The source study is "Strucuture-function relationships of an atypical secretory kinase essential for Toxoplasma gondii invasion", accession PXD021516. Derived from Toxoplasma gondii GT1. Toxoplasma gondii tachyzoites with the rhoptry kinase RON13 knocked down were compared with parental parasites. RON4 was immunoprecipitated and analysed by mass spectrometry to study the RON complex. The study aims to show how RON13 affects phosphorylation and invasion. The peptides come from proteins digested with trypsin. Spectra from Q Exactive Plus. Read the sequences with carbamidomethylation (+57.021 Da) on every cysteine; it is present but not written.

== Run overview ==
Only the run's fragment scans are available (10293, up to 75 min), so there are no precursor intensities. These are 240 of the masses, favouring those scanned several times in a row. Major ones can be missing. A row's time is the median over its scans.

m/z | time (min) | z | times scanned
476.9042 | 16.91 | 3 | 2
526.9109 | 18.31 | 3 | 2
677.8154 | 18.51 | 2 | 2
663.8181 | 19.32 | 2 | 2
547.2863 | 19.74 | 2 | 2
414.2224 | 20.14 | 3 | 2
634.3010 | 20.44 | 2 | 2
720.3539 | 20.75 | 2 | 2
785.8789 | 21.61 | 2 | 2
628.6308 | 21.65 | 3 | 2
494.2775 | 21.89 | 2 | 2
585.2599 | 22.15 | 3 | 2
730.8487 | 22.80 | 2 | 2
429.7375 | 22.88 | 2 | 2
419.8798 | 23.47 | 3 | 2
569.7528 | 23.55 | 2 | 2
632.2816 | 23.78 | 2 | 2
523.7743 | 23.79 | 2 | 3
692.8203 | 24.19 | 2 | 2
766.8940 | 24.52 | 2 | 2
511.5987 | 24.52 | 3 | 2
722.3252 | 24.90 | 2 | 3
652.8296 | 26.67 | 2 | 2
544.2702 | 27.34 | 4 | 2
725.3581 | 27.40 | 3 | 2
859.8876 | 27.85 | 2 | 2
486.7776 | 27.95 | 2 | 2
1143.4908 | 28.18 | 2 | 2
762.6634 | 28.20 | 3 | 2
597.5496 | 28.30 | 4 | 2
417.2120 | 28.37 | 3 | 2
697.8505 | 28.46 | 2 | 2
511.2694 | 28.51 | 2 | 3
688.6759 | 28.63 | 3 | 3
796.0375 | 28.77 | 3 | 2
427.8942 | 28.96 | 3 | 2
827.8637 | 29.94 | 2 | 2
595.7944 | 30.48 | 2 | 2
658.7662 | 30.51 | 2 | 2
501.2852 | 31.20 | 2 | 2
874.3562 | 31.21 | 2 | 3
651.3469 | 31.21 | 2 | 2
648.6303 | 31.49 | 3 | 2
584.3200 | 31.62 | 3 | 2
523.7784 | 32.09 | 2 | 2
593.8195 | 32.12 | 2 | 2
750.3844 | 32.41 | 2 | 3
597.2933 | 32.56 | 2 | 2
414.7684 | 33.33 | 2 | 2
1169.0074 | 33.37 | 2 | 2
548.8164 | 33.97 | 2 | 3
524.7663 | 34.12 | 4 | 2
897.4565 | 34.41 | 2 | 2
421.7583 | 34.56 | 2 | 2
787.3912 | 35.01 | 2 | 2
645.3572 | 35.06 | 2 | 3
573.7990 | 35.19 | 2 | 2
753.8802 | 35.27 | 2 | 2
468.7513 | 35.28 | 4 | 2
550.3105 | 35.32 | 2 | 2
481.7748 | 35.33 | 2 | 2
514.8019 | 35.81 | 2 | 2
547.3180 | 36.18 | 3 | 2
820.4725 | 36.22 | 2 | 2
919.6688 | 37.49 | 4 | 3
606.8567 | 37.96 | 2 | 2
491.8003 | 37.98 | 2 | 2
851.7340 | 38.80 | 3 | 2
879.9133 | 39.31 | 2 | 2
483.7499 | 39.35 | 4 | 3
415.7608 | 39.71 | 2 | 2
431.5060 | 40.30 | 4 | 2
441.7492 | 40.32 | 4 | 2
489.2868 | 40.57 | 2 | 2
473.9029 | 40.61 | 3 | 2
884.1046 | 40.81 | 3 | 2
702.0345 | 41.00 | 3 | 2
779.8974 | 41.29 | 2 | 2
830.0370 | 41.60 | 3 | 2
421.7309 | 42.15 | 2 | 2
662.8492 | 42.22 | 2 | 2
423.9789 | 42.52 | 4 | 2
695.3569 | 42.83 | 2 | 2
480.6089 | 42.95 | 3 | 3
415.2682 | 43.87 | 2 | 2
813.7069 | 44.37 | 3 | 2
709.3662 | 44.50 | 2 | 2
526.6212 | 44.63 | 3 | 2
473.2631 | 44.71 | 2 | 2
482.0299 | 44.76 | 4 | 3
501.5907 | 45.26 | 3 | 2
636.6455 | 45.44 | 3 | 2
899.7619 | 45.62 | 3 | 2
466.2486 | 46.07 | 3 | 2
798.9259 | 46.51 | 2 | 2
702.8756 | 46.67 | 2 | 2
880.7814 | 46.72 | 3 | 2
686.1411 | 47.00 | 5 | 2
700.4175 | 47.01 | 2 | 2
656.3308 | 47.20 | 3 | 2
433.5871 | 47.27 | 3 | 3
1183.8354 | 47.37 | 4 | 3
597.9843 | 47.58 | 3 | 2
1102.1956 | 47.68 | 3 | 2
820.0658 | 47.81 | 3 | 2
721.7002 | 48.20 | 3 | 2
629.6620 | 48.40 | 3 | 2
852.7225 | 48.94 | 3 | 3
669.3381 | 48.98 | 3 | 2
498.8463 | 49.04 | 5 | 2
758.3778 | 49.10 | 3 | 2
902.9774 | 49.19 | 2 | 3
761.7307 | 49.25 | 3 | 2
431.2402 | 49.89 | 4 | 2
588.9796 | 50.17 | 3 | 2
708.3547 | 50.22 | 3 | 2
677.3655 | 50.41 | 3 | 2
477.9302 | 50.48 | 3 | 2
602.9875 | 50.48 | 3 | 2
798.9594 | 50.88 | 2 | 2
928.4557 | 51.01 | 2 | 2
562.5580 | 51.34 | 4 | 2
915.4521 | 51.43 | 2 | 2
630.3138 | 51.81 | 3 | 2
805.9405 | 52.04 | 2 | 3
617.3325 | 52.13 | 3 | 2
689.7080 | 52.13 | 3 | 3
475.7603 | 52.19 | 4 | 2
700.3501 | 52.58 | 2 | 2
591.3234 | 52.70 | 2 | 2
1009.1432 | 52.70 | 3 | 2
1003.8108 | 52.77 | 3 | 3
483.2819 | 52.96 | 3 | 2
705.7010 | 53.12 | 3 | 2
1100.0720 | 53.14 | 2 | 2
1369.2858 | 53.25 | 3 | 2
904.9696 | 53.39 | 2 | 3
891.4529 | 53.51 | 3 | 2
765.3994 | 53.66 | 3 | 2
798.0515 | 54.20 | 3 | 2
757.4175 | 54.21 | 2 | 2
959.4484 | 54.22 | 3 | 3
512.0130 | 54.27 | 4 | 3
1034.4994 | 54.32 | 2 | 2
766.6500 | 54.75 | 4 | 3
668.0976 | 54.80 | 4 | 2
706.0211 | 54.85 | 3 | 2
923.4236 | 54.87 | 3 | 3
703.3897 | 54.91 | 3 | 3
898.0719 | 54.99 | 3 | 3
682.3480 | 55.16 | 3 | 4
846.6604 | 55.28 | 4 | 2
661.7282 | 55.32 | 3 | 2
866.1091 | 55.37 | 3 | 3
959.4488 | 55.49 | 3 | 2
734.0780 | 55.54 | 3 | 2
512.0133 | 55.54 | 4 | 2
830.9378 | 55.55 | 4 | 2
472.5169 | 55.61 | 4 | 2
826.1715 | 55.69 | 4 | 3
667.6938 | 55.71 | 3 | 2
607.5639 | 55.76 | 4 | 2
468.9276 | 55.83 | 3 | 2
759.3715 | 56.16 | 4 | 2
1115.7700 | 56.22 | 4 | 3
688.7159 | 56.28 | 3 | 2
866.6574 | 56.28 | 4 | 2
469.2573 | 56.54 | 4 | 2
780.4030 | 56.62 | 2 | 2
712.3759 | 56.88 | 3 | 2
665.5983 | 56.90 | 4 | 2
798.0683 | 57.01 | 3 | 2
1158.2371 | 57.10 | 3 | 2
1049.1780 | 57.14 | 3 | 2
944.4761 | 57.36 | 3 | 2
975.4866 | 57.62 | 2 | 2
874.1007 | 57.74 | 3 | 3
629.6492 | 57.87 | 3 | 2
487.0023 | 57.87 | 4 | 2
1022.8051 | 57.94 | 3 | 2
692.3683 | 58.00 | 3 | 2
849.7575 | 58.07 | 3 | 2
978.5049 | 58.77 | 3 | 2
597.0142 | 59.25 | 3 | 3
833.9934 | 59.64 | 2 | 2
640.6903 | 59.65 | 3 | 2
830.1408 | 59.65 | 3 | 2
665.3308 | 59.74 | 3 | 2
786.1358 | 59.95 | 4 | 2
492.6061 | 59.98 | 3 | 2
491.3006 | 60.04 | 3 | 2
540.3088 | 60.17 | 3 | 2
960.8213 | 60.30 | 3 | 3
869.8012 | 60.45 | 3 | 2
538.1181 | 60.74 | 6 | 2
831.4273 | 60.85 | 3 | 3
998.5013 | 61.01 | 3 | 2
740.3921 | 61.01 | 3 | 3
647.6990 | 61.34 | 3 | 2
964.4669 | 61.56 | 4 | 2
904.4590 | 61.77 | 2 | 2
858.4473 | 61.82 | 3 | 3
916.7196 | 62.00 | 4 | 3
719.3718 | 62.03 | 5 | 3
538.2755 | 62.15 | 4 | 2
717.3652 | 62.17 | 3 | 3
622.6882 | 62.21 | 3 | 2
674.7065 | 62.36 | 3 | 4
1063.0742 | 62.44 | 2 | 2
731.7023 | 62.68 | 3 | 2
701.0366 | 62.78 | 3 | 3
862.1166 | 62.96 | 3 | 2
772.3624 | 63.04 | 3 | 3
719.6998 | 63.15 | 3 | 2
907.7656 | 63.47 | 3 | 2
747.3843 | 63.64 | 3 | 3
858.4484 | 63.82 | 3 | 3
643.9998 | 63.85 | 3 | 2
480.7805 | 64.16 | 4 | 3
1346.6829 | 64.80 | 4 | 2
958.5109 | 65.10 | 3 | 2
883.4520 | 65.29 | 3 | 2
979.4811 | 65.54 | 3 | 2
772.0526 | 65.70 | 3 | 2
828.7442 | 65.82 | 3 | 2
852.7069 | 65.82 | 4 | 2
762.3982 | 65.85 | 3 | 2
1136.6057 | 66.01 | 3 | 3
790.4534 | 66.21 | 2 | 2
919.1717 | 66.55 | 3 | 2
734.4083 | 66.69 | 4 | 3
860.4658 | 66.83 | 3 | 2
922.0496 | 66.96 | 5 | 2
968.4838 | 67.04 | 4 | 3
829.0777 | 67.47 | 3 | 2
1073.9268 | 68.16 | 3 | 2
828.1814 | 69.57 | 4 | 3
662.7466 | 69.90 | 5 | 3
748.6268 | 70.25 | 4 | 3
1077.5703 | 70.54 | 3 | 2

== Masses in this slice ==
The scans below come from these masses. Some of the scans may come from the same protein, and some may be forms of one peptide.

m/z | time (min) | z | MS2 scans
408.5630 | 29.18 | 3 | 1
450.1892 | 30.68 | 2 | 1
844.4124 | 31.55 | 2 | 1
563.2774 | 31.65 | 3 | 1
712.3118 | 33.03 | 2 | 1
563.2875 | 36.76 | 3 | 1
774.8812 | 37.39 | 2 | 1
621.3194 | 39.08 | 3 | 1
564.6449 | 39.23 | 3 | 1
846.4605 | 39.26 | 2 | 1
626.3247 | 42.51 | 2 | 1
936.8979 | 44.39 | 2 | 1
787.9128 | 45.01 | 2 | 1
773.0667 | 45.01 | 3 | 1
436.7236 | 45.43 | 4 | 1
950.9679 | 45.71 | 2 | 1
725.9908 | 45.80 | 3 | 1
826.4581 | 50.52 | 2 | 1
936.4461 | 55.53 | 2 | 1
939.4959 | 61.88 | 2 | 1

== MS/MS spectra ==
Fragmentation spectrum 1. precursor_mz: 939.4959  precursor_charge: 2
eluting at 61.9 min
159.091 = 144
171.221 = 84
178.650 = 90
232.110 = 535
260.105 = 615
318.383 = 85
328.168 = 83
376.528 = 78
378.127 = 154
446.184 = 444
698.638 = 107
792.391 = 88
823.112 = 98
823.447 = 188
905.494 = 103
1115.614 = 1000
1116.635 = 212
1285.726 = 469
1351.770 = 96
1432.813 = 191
Possible sequences: {"CVWFGLPLLESGTLGTK": 0.90}
Fragment ions:
mz,ion
1115.614,y11+
260.105,b2+
232.110,a2+
1285.726,y13+
446.184,b3+
1432.813,y14+
159.091,imm W
905.494,y9+

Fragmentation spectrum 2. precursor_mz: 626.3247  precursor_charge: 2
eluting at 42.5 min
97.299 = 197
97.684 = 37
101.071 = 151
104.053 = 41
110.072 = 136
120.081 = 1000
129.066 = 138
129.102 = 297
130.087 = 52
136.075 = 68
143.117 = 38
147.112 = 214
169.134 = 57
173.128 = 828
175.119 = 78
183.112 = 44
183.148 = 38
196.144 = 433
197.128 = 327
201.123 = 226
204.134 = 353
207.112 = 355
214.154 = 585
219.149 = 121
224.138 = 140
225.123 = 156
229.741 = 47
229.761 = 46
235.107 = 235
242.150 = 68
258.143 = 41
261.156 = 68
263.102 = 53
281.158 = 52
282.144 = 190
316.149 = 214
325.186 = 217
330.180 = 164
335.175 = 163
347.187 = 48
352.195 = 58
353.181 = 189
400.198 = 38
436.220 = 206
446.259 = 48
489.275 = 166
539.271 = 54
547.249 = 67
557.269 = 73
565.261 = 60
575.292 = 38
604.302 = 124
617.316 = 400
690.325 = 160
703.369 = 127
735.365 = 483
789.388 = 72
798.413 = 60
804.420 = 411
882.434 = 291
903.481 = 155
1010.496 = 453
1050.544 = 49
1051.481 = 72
Possible sequences: {"QIGAFGLETMGK": 0.99}
Fragment ions:
mz,ion
120.081,imm F
214.154,a2+
735.365,y7+
1010.496,y10+
617.316,precursor-H2O++
204.134,y2+
129.102,y1-H2O+
882.434,y8+
147.112,y1+
436.220,y4+
282.144,b3-NH3+
353.181,b4-NH3+
335.175,y3+
225.123,b2-NH3+
101.071,a1+
224.138,b2-H2O+
129.066,internal GA
557.269,b6-NH3+
242.150,b2+
547.249,y5-H2O+
565.261,y5+
798.413,b8-H2O+
352.195,b4-H2O+
130.087,y1-NH3+
281.158,b3-H2O+
104.053,imm M

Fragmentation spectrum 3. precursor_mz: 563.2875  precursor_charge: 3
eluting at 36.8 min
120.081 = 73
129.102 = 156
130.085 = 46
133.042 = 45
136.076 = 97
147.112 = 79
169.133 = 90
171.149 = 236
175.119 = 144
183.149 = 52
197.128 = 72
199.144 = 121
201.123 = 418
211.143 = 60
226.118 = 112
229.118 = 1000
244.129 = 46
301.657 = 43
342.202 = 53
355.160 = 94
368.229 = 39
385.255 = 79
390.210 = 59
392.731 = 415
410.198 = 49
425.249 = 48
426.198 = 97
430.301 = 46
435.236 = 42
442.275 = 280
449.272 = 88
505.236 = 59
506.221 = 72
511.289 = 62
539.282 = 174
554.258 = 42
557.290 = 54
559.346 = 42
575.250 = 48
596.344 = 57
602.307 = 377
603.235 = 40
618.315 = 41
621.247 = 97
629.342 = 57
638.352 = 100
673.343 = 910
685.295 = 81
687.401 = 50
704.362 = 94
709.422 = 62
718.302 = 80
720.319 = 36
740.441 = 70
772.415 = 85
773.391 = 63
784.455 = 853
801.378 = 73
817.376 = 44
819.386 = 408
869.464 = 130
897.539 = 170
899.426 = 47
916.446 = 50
Possible sequences: {"VVDKDFDPVACGPIR": 0.99}
Fragment ions:
mz,ion
673.343,y6+
819.386,b7+
602.307,y5+
442.275,y4+
171.149,a2+
539.282,b5-H2O+
175.119,y1+
869.464,y8+
199.144,b2+
704.362,b6+
772.415,y7+
385.255,y3+
801.378,b7-H2O+
120.081,imm F
506.221,internal DKDF
557.290,b5+
916.446,b8+
410.198,b7++
425.249,y4-NH3+
133.042,imm C(cam)
301.657,y5++
435.236,y8++
368.229,y3-NH3+

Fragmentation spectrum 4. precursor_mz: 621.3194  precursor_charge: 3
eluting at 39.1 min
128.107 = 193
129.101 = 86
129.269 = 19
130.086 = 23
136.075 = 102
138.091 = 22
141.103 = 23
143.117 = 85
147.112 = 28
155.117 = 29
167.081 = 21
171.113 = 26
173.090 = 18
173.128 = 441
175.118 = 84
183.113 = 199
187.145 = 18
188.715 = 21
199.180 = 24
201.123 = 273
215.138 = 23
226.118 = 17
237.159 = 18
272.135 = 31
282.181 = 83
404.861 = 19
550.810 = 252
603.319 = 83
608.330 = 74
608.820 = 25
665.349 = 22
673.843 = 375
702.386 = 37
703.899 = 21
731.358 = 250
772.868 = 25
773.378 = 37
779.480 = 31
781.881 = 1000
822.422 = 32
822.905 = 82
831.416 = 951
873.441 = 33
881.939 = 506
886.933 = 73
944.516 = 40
Possible sequences: {"VTVTDMDRIEVSNLNR": 0.98}
Fragment ions:
mz,ion
781.881,y13++
881.939,y15++
173.128,a2+
673.843,b12++
201.123,b2+
550.810,y9++
731.358,y12++
183.113,b2-H2O+
175.118,y1+
282.181,b3-H2O+
603.319,y5+
822.905,y14-NH3++
608.330,y10++
944.516,y8+
702.386,y6+
773.378,y13-NH3++
822.422,y14-H2O++
272.135,y2-NH3+
772.868,y13-H2O++

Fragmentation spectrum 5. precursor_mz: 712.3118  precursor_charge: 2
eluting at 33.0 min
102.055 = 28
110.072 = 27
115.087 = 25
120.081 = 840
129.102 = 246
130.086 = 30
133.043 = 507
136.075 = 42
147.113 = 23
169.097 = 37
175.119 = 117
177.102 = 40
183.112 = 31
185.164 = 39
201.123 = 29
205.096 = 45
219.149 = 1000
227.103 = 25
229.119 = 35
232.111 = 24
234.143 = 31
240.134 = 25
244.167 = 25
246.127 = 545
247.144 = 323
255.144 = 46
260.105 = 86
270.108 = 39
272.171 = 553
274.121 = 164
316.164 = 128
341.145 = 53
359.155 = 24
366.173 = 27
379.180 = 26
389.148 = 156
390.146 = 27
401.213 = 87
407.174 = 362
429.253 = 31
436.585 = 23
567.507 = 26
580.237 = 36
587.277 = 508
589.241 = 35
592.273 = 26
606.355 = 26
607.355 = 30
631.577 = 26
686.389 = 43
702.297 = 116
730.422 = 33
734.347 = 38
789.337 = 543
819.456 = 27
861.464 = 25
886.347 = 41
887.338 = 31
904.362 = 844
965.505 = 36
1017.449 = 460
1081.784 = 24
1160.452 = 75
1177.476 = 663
Possible sequences: {"FVCLDSDGEEPR": 0.99}
Fragment ions:
mz,ion
219.149,a2+
904.362,y8+
120.081,imm F
1177.476,y10+
272.171,y2+
246.127,internal CL-CO
789.337,y7+
587.277,y5+
133.043,imm C(cam)
1017.449,y9+
407.174,b3+
247.144,b2+
274.121,internal CL
389.148,internal CLD
175.119,y1+
702.297,y6+
401.213,y3+
260.105,internal VC
1160.452,y10-NH3+
255.144,y2-NH3+
886.347,y8-H2O+
580.237,y10-H2O++
589.241,y10++
229.119,internal LD
887.338,y8-NH3+
201.123,internal LD-CO
102.055,imm E
379.180,a3+
227.103,internal EP
232.111,internal VC-CO

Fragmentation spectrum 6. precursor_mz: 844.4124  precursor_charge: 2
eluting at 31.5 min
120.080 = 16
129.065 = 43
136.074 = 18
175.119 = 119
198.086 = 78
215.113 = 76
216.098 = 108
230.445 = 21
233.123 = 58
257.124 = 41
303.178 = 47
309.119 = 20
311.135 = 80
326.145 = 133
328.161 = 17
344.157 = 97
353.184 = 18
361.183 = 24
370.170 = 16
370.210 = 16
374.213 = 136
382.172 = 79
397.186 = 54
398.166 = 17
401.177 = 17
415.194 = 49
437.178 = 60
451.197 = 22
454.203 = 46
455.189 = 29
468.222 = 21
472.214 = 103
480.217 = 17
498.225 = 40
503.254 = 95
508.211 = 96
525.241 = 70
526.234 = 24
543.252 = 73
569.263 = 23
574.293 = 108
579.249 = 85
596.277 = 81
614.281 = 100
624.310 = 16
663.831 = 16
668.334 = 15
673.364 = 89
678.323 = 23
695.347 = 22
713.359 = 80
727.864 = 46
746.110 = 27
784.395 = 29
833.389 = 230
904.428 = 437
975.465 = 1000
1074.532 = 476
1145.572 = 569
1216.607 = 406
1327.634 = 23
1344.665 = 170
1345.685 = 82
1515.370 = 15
Possible sequences: {"AGSQQAAVAACVAEAQR": 0.99}
Fragment ions:
mz,ion
975.465,y9+
1145.572,y11+
1074.532,y10+
904.428,y8+
1216.607,y12+
833.389,y7+
1344.665,y13+
374.213,y3+
326.145,b4-H2O+
175.119,y1+
216.098,b3+
574.293,y5+
472.214,b5+
614.281,b7+
344.157,b4+
503.254,y4+
673.364,y6+
596.277,b7-H2O+
713.359,b8+
198.086,b3-H2O+
543.252,b6+
525.241,b6-H2O+
415.194,internal SQQA
303.178,y2+
727.864,y14-H2O++
454.203,b5-H2O+
129.065,b2+
257.124,internal QQ
455.189,b5-NH3+
784.395,b9+
1327.634,y13-NH3+
695.347,b8-H2O+
401.177,internal GSQQ
328.161,internal QQA
663.831,y13-H2O++
370.210,internal QAAV

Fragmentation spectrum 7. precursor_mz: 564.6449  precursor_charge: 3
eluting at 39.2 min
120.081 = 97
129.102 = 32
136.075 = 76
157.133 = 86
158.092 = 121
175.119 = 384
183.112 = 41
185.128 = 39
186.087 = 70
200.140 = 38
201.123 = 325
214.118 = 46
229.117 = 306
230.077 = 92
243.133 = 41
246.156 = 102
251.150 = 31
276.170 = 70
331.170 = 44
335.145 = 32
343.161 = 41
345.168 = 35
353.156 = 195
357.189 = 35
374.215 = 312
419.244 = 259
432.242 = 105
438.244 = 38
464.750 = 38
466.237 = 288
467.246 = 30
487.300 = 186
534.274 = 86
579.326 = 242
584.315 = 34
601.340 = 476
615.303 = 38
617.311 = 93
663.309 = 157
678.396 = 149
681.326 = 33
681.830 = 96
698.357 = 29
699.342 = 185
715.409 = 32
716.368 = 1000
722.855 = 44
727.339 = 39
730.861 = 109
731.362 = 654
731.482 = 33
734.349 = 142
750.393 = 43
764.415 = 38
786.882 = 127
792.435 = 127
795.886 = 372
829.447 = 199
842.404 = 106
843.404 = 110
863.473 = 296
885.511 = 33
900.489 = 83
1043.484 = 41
Possible sequences: {"SQHIIVNALDNIQAR": 0.99}
Fragment ions:
mz,ion
716.368,y6+
601.340,y5+
175.119,y1+
201.123,internal LD-CO
374.215,y3+
229.117,internal LD
863.473,b8+
466.237,b4+
579.326,b5+
829.447,y7+
353.156,b3+
487.300,y4+
699.342,y6-NH3+
678.396,b6+
792.435,b7+
158.092,y1-NH3+
432.242,b8++
246.156,y2+
230.077,internal DN
157.133,internal AL-CO
900.489,y8+
186.087,internal NA
214.118,internal VN
750.393,b14-H2O++
343.161,internal LDN
185.128,internal AL
438.244,a4+
357.189,y3-NH3+
584.315,y5-NH3+
335.145,b3-H2O+
251.150,internal HI
698.357,y6-H2O+

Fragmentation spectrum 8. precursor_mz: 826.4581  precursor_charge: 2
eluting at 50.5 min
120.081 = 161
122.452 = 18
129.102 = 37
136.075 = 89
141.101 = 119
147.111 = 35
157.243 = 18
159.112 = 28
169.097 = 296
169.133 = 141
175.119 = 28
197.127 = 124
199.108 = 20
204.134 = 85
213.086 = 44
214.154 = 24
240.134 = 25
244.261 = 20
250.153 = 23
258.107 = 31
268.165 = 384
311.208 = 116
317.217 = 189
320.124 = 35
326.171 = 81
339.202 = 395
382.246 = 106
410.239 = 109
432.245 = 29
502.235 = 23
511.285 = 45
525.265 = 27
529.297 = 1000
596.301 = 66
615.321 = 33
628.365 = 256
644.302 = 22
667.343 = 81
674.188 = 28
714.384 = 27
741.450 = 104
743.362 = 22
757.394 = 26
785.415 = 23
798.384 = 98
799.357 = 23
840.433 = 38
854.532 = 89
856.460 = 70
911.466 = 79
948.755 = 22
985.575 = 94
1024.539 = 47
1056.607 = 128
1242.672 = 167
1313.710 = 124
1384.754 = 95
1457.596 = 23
Possible sequences: {"APVAAGEAMLIVPDLGK": 0.99}
Fragment ions:
mz,ion
529.297,y5+
339.202,b4+
268.165,b3+
169.097,b2+
628.365,y6+
317.217,y3+
1242.672,y12+
169.133,internal PV-CO
1056.607,y10+
197.127,internal PV
1313.710,y13+
141.101,a2+
311.208,a4+
410.239,b5+
382.246,a5+
741.450,y7+
798.384,b9+
1384.754,y14+
985.575,y9+
854.532,y8+
204.134,y2+
326.171,internal PDL
667.343,b8+
911.466,b10+
596.301,b7+
1024.539,b11+
511.285,y5-H2O+
213.086,internal PD
129.102,y1-H2O+
147.111,y1+
258.107,internal AGE
432.245,y4+
525.265,internal PVAAGE
250.153,b3-H2O+

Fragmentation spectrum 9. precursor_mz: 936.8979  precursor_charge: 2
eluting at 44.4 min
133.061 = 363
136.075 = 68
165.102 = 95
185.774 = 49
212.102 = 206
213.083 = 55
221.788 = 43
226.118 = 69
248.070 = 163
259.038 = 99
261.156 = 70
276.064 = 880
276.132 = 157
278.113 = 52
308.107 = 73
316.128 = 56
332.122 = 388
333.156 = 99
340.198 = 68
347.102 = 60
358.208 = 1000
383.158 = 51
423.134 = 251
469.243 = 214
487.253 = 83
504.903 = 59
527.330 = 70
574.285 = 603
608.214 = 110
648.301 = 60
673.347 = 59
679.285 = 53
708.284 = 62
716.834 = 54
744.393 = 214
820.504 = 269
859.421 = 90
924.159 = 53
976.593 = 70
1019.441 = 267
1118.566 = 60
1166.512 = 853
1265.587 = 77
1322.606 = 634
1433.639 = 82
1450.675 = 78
Possible sequences: {"DCFQGVFCDAVSEPNK": 0.99}
Fragment ions:
mz,ion
358.208,y3+
276.064,b2+
1166.512,y10+
1322.606,y12+
574.285,y5+
1019.441,y9+
423.134,b3+
469.243,y4-H2O+
744.393,y7+
212.102,internal PN
248.070,a2+
276.132,internal FQ
608.214,b5+
333.156,internal FQG
859.421,y8+
487.253,y4+
1433.639,y13-NH3+
1450.675,y13+
1265.587,y11+
308.107,internal CF
261.156,y2+
340.198,y3-H2O+
347.102,internal CDA
673.347,y6+
716.834,y13-H2O++

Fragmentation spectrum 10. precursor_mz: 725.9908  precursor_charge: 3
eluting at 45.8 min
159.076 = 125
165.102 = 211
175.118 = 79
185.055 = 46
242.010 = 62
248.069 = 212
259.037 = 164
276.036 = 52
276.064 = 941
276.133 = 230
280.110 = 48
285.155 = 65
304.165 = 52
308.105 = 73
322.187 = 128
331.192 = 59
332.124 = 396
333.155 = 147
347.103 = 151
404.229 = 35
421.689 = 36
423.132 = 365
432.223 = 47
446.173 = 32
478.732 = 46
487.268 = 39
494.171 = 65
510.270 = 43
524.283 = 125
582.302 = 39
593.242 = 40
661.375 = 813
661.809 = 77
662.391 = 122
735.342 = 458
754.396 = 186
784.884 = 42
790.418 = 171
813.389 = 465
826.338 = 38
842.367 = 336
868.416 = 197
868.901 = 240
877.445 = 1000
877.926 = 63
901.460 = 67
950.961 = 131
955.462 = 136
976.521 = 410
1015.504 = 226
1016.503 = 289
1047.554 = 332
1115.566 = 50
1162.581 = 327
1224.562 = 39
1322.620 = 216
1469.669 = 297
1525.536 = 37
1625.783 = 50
Compared with scan 9, this peptide measures about 303.17 Da heavier. Shared peaks include that scan's b2+ and b3+. Moved by the same mass: that scan's y3+ to 661.375 (y5+ here), y4+ to 790.418 (y6+ here), y5+ to 877.445 (y7+ here), y6+ to 976.521 (y8+ here), y7+ to 1047.554 (y9+ here).
Possible sequences: {"DCFQGVFCDAVSEPNKFR": 0.99}
Fragment ions:
mz,ion
877.445,y7+
276.064,b2+
661.375,y5+
813.389,y14++
735.342,y12++
976.521,y8+
423.132,b3+
1047.554,y9+
1162.581,y10+
1469.669,y12+
868.901,y15-NH3++
276.133,internal FQ
1322.620,y11+
248.069,a2+
868.416,y15-H2O++
790.418,y6+
347.103,internal CDA
333.155,internal FQG
950.961,y16++
322.187,y2+
524.283,y9++
175.118,y1+
661.809,y11++
308.105,internal CF
285.155,internal QGV
494.171,internal FCDA
331.192,y5++
304.165,internal GVF
1625.783,y14+
280.110,internal CF-CO
432.223,internal FQGV
784.884,y13++
487.268,internal PNKF

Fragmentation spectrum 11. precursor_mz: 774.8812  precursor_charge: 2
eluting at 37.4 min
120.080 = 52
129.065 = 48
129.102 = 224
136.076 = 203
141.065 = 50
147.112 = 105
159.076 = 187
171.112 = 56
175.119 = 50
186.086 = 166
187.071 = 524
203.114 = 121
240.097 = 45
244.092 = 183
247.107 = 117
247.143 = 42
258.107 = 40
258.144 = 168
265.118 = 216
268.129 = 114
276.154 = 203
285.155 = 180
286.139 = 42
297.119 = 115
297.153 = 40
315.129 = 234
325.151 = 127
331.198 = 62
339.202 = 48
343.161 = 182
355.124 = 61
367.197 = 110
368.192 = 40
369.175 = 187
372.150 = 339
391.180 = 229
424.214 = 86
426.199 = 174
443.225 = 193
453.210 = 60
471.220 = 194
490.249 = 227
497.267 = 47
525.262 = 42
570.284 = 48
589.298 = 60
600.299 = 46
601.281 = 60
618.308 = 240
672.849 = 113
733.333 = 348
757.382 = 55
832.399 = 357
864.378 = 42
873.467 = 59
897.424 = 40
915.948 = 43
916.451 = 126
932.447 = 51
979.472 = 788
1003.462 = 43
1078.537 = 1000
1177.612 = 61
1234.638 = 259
Possible sequences: {"GEQGVVFVDQVDEK": 0.99}
Fragment ions:
mz,ion
1078.537,y9+
979.472,y8+
187.071,b2+
832.399,y7+
733.333,y6+
372.150,b4+
1234.638,y11+
618.308,y5+
315.129,b3+
391.180,y3+
490.249,y4+
129.102,y1-H2O+
276.154,y2+
471.220,b5+
443.225,a5+
159.076,a2+
244.092,internal DQ
343.161,internal VDQ
285.155,internal QGV
258.144,y2-H2O+
186.086,internal QG
297.119,b3-H2O+
672.849,y12-H2O++
147.112,y1+
1177.612,y10+
355.124,b4-NH3+
589.298,y10++
453.210,b5-H2O+
601.281,y5-NH3+
120.080,imm F
570.284,b6+
600.299,y5-H2O+
240.097,internal EQ-H2O
247.143,internal VF
258.107,internal EQ

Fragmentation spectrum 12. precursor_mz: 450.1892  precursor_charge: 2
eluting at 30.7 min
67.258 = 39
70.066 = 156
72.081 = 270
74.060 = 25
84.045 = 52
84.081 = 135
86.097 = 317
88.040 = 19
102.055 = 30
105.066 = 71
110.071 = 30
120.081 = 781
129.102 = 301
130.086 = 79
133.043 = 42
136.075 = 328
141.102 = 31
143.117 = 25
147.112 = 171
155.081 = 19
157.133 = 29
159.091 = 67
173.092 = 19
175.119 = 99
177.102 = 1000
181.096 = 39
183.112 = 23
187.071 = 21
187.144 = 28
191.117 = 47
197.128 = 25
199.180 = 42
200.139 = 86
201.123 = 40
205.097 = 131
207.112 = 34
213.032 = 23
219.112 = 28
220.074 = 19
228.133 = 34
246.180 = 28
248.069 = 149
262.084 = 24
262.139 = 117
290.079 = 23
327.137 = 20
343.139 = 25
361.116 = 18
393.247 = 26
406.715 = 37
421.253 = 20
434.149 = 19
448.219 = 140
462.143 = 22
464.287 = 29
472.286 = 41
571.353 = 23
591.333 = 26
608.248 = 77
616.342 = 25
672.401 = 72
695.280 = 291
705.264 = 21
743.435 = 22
Possible sequences: {"GFSCWDK": 0.99}
Fragment ions:
mz,ion
177.102,a2+
120.081,imm F
129.102,y1-H2O+
695.280,y5+
147.112,y1+
248.069,internal SC
448.219,y3+
84.081,imm K-NH3
205.097,b2+
262.139,y2+
130.086,y1-NH3+
608.248,y4+
159.091,imm W
133.043,imm C(cam)
462.143,internal CWD
88.040,imm D
434.149,b4-H2O+
220.074,internal SC-CO

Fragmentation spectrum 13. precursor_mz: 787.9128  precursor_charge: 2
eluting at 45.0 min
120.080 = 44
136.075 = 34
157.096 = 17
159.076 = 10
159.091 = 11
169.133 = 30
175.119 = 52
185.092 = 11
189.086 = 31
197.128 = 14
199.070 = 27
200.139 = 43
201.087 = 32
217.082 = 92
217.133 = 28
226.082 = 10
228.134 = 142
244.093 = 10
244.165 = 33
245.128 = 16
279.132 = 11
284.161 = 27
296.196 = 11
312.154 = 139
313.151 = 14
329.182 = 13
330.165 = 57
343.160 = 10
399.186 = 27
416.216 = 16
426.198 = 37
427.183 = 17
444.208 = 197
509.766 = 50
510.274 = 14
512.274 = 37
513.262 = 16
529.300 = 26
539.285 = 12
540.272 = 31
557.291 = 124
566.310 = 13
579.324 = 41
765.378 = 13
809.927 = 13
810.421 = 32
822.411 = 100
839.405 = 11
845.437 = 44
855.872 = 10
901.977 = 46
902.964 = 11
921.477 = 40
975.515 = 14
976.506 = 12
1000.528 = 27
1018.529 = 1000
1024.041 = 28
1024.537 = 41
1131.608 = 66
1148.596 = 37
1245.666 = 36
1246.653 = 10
Possible sequences: {"DTLNIPVGGEGLYAR": 0.99}
Fragment ions:
mz,ion
1018.529,y10+
444.208,b4+
228.134,internal LN
312.154,b3-H2O+
557.291,b5+
822.411,y8+
217.082,b2+
1131.608,y11+
330.165,b3+
175.119,y1+
509.766,y10++
200.139,internal LN-CO
579.324,y5+
921.477,y9+
426.198,b4-H2O+
1148.596,b12-H2O+
1245.666,y12+
136.075,imm Y
189.086,a2+
169.133,internal PV-CO
199.070,b2-H2O+
1000.528,y10-H2O+
529.300,a5+
427.183,b4-NH3+
157.096,internal VG
416.216,a4+
197.128,internal PV
566.310,y11++
329.182,internal TLN
539.285,b5-H2O+
244.093,internal GGE
226.082,internal GGE-H2O
343.160,internal VGGE

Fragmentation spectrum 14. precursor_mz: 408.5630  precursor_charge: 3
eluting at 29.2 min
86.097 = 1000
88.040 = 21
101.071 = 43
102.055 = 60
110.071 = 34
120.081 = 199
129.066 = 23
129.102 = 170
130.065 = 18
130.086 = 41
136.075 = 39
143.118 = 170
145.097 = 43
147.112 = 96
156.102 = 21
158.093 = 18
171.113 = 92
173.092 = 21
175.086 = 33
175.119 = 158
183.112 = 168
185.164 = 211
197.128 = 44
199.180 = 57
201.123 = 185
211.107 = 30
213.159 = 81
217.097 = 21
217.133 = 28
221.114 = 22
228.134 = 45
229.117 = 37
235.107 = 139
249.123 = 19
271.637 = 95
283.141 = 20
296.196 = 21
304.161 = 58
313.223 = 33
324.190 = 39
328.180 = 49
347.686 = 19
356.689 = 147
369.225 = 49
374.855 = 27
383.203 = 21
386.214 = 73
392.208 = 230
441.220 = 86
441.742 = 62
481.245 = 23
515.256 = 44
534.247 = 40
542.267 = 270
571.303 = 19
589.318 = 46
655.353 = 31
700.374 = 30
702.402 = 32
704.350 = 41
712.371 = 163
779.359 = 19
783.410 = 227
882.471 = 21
Possible sequences: {"EVIVAGITHER": 0.99}
Fragment ions:
mz,ion
86.097,imm L/I
542.267,y4+
392.208,y7++
783.410,y7+
185.164,internal VI-CO
201.123,a2+
143.118,internal VA-CO
712.371,y6+
175.119,y1+
356.689,y6++
271.637,y4++
171.113,internal VA
441.220,y3+
213.159,internal VI
441.742,y8++
102.055,a1+
304.161,y2+
328.180,y5++
228.134,internal VAG
101.071,internal AG-CO
324.190,b3-H2O+
229.117,b2+
110.071,imm H
655.353,y5+
211.107,b2-H2O+
129.066,internal AG
221.114,y3++
383.203,y7-H2O++
882.471,y8+
347.686,y6-H2O++
158.093,y1-NH3+

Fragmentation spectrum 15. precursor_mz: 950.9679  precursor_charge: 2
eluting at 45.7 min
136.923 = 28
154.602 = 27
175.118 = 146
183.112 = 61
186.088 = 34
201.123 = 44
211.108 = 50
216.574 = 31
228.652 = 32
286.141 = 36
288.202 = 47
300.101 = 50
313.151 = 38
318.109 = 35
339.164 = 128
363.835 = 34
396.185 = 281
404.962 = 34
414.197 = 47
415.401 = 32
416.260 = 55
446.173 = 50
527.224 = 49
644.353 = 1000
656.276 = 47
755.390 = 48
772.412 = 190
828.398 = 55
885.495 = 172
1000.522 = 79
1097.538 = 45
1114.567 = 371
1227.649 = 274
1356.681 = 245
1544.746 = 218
Possible sequences: {"EVQGMEINDLQPMQIR": 0.99}
Fragment ions:
mz,ion
644.353,y5+
1114.567,y9+
396.185,b4-H2O+
1227.649,y10+
1356.681,y11+
1544.746,y13+
772.412,y6+
885.495,y7+
175.118,y1+
339.164,b3-H2O+
1000.522,y8+
828.398,y14-NH3++
416.260,y3+
300.101,internal GME-H2O
211.108,b2-H2O+
527.224,b5-H2O+
755.390,y6-NH3+
288.202,y2+
414.197,b4+
1097.538,y9-NH3+
201.123,a2+
318.109,internal GME
186.088,internal QG

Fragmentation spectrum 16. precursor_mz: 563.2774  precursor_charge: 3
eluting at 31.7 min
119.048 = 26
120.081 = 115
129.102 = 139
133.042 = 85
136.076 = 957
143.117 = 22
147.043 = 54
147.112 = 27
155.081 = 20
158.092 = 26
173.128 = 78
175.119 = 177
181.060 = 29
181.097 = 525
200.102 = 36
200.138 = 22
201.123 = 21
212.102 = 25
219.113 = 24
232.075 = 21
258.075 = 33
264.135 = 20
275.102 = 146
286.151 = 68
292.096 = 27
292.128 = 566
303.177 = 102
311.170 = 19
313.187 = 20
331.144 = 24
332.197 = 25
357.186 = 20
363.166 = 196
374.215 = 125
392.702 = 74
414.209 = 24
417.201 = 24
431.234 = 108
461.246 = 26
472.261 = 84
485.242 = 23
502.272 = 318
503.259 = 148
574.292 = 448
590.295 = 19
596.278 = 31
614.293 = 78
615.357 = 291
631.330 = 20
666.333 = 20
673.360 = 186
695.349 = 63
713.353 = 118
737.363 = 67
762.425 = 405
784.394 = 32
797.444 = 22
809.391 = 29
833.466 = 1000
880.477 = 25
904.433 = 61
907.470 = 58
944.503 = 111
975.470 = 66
The same neutral mass as scan 6, at another charge and at about the same time. The peaks in common include that scan's y1+, y2+, y3+, y4+, y5+, y6+, y8+ and y9+.
Possible sequences: {"AGSQQAAVAACVAEAQR": 0.99}
Fragment ions:
mz,ion
574.292,y5+
673.360,y6+
175.119,y1+
503.259,y4+
374.215,y3+
713.353,b8+
303.177,y2+
133.042,imm C(cam)
614.293,b7+
286.151,y2-NH3+
975.470,y9+
695.349,b8-H2O+
904.433,y8+
784.394,b9+
596.278,b7-H2O+
158.092,y1-NH3+
417.201,y7++
331.144,internal ACV
485.242,y4-H2O+
357.186,y3-NH3+
313.187,internal AAVA
Probable second peptide in the scan: YQAFLAQQR/2 at m/z 562.80, with b2+ 292.128, b3+ 363.166, y3+ 431.234, y4+ 502.272, y5+ 615.357, y6+ 762.425, y7+ 833.466

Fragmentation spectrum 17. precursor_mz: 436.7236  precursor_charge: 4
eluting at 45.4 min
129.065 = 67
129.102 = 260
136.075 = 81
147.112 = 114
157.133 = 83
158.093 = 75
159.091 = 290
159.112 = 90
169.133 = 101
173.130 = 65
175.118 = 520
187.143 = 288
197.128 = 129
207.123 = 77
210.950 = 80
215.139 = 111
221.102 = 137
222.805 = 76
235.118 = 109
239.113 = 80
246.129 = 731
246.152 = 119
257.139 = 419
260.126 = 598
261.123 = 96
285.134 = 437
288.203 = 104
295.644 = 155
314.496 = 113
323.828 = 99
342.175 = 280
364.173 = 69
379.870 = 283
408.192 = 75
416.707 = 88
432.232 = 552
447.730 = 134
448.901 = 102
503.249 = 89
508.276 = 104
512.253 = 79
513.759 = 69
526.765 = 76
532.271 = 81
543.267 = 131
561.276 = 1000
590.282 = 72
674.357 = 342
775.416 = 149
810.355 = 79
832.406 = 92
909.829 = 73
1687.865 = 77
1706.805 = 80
Possible sequences: {"HFPHAIEHTIEWAR": 0.99}
Fragment ions:
mz,ion
561.276,y4+
260.126,b4++
432.232,y3+
175.118,y1+
285.134,b2+
257.139,a2+
674.357,y5+
159.091,imm W
187.143,internal TI-CO
295.644,b5++
775.416,y6+
221.102,internal HT-H2O
447.730,y7-H2O++
543.267,y4-H2O+
197.128,internal TI-H2O
246.152,y2+
215.139,internal TI
235.118,internal PH
323.828,b8+++
832.406,b7+
416.707,b7++
239.113,internal HT
512.253,y8-H2O++
207.123,internal PH-CO
158.093,y1-NH3+
590.282,b5+
364.173,b3-H2O+

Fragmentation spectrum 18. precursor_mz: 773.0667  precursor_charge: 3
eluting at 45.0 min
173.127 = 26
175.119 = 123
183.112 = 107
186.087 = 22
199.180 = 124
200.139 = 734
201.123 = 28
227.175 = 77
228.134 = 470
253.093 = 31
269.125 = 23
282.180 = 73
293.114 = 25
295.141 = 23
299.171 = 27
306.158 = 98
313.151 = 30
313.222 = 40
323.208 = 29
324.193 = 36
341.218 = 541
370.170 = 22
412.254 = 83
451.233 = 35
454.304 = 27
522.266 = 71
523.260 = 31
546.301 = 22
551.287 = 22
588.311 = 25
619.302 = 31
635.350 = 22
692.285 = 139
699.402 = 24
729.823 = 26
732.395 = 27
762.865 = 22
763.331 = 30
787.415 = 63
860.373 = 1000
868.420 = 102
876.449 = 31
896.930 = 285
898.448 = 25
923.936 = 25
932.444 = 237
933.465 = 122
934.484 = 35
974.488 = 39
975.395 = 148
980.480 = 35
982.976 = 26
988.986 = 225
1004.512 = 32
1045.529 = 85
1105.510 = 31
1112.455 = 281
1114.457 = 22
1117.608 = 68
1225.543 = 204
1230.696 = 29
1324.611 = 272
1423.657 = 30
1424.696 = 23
Possible sequences: {"NLILAGPNTVVLHDPAPCEMR": 0.99}
Fragment ions:
mz,ion
860.373,y7+
200.139,a2+
341.218,b3+
228.134,b2+
896.930,y16++
1112.455,y9+
1324.611,y11+
932.444,y17++
988.986,y18++
1225.543,y10+
975.395,y8+
692.285,y5+
199.180,internal LI-CO
175.119,y1+
183.112,internal TV-H2O
868.420,y15++
306.158,y2+
1045.529,y19++
227.175,internal LI
313.222,a3+
324.193,b3-NH3+
980.480,y18-NH3++
253.093,internal HD
313.151,internal PNT
323.208,b3-H2O+
201.123,internal TV
454.304,b4+
173.127,internal TV-CO
923.936,y17-NH3++
295.141,internal PNT-H2O
269.125,internal GPN
762.865,y13++
370.170,internal GPNT

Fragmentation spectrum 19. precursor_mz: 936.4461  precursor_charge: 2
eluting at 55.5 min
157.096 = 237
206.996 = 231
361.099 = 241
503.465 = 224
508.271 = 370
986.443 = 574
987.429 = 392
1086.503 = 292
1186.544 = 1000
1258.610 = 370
Possible sequences: {"VGVETEATVFTDDFWR": 0.90}
Fragment ions:
mz,ion
1186.544,y9+
986.443,y7+
508.271,y3+
157.096,b2+

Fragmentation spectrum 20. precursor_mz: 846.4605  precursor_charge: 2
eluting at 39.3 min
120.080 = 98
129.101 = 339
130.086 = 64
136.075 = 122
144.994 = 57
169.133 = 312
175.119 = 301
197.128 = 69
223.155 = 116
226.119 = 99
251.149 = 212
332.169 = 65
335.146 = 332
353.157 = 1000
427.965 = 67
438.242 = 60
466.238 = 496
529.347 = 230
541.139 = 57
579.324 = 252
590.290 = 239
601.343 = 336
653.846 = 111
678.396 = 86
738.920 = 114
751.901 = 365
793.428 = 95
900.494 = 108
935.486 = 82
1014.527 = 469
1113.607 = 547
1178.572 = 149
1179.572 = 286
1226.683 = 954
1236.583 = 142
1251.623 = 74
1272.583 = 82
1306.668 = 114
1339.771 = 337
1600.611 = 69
Same neutral mass as scan 7, in a different charge state and at about the same time. Shared peaks include that scan's b3+, b4+, b5+, b6+, y1+, y5+ and y8+.
Possible sequences: {"SQHIIVNALDNIQAR": 0.99}
Fragment ions:
mz,ion
353.157,b3+
1226.683,y11+
1113.607,y10+
466.238,b4+
1014.527,y9+
1339.771,y12+
601.343,y5+
335.146,b3-H2O+
175.119,y1+
579.324,b5+
251.149,internal HI
223.155,internal HI-CO
738.920,y13++
900.494,y8+
678.396,b6+

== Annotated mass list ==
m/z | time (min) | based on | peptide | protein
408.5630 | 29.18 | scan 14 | EVIVAGITHER | E1 ubiquitin-activating enzyme (S7UQ93)
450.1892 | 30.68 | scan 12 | GFSCWDK | E1 ubiquitin-activating enzyme (S7UQ93)
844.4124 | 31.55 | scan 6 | AGSQQAAVAACVAEAQR | E1 ubiquitin-activating enzyme (S7UQ93)
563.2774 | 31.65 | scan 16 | AGSQQAAVAACVAEAQR | E1 ubiquitin-activating enzyme (S7UQ93)
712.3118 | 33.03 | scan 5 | FVCLDSDGEEPR | E1 ubiquitin-activating enzyme (S7UQ93)
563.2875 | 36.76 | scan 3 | VVDKDFDPVACGPIR | E1 ubiquitin-activating enzyme (S7UQ93)
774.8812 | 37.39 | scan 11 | GEQGVVFVDQVDEK | E1 ubiquitin-activating enzyme (S7UQ93)
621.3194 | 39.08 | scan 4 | VTVTDMDRIEVSNLNR | E1 ubiquitin-activating enzyme (S7UQ93)
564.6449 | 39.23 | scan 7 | SQHIIVNALDNIQAR | E1 ubiquitin-activating enzyme (S7UQ93)
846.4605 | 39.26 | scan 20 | SQHIIVNALDNIQAR | E1 ubiquitin-activating enzyme (S7UQ93)
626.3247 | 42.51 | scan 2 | QIGAFGLETMGK | E1 ubiquitin-activating enzyme (S7UQ93)
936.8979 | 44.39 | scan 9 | DCFQGVFCDAVSEPNK | E1 ubiquitin-activating enzyme (S7UQ93)
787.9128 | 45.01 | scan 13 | DTLNIPVGGEGLYAR | Transmembrane protein (S7V2H1)
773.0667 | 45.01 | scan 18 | NLILAGPNTVVLHDPAPCEMR | E1 ubiquitin-activating enzyme (S7UQ93)
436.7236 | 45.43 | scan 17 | HFPHAIEHTIEWAR | E1 ubiquitin-activating enzyme (S7UQ93)
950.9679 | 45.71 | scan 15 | EVQGMEINDLQPMQIR | E1 ubiquitin-activating enzyme (S7UQ93)
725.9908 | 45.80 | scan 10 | DCFQGVFCDAVSEPNKFR | E1 ubiquitin-activating enzyme (S7UQ93)
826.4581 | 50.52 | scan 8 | APVAAGEAMLIVPDLGK | E1 ubiquitin-activating enzyme (S7UQ93)
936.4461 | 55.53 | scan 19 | VGVETEATVFTDDFWR | E1 ubiquitin-activating enzyme (S7UQ93)
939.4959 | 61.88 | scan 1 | CVWFGLPLLESGTLGTK | E1 ubiquitin-activating enzyme (S7UQ93)

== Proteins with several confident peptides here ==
- Scans 1, 2, 3, 4, 5, 6, 7, 8, 9, 10, 11, 12, 14, 15, 16, 17, 18, 19 and 20: 17 peptides of E1 ubiquitin-activating enzyme (TGGT1_290290, S7UQ93). These scans cover residues 22-33, 54-74, 175-197, 221-236, 280-296, 334-350, 362-375, 501-516, 553-583, 590-606, 638-669, 974-988 and 993-999 of its 1092 residues.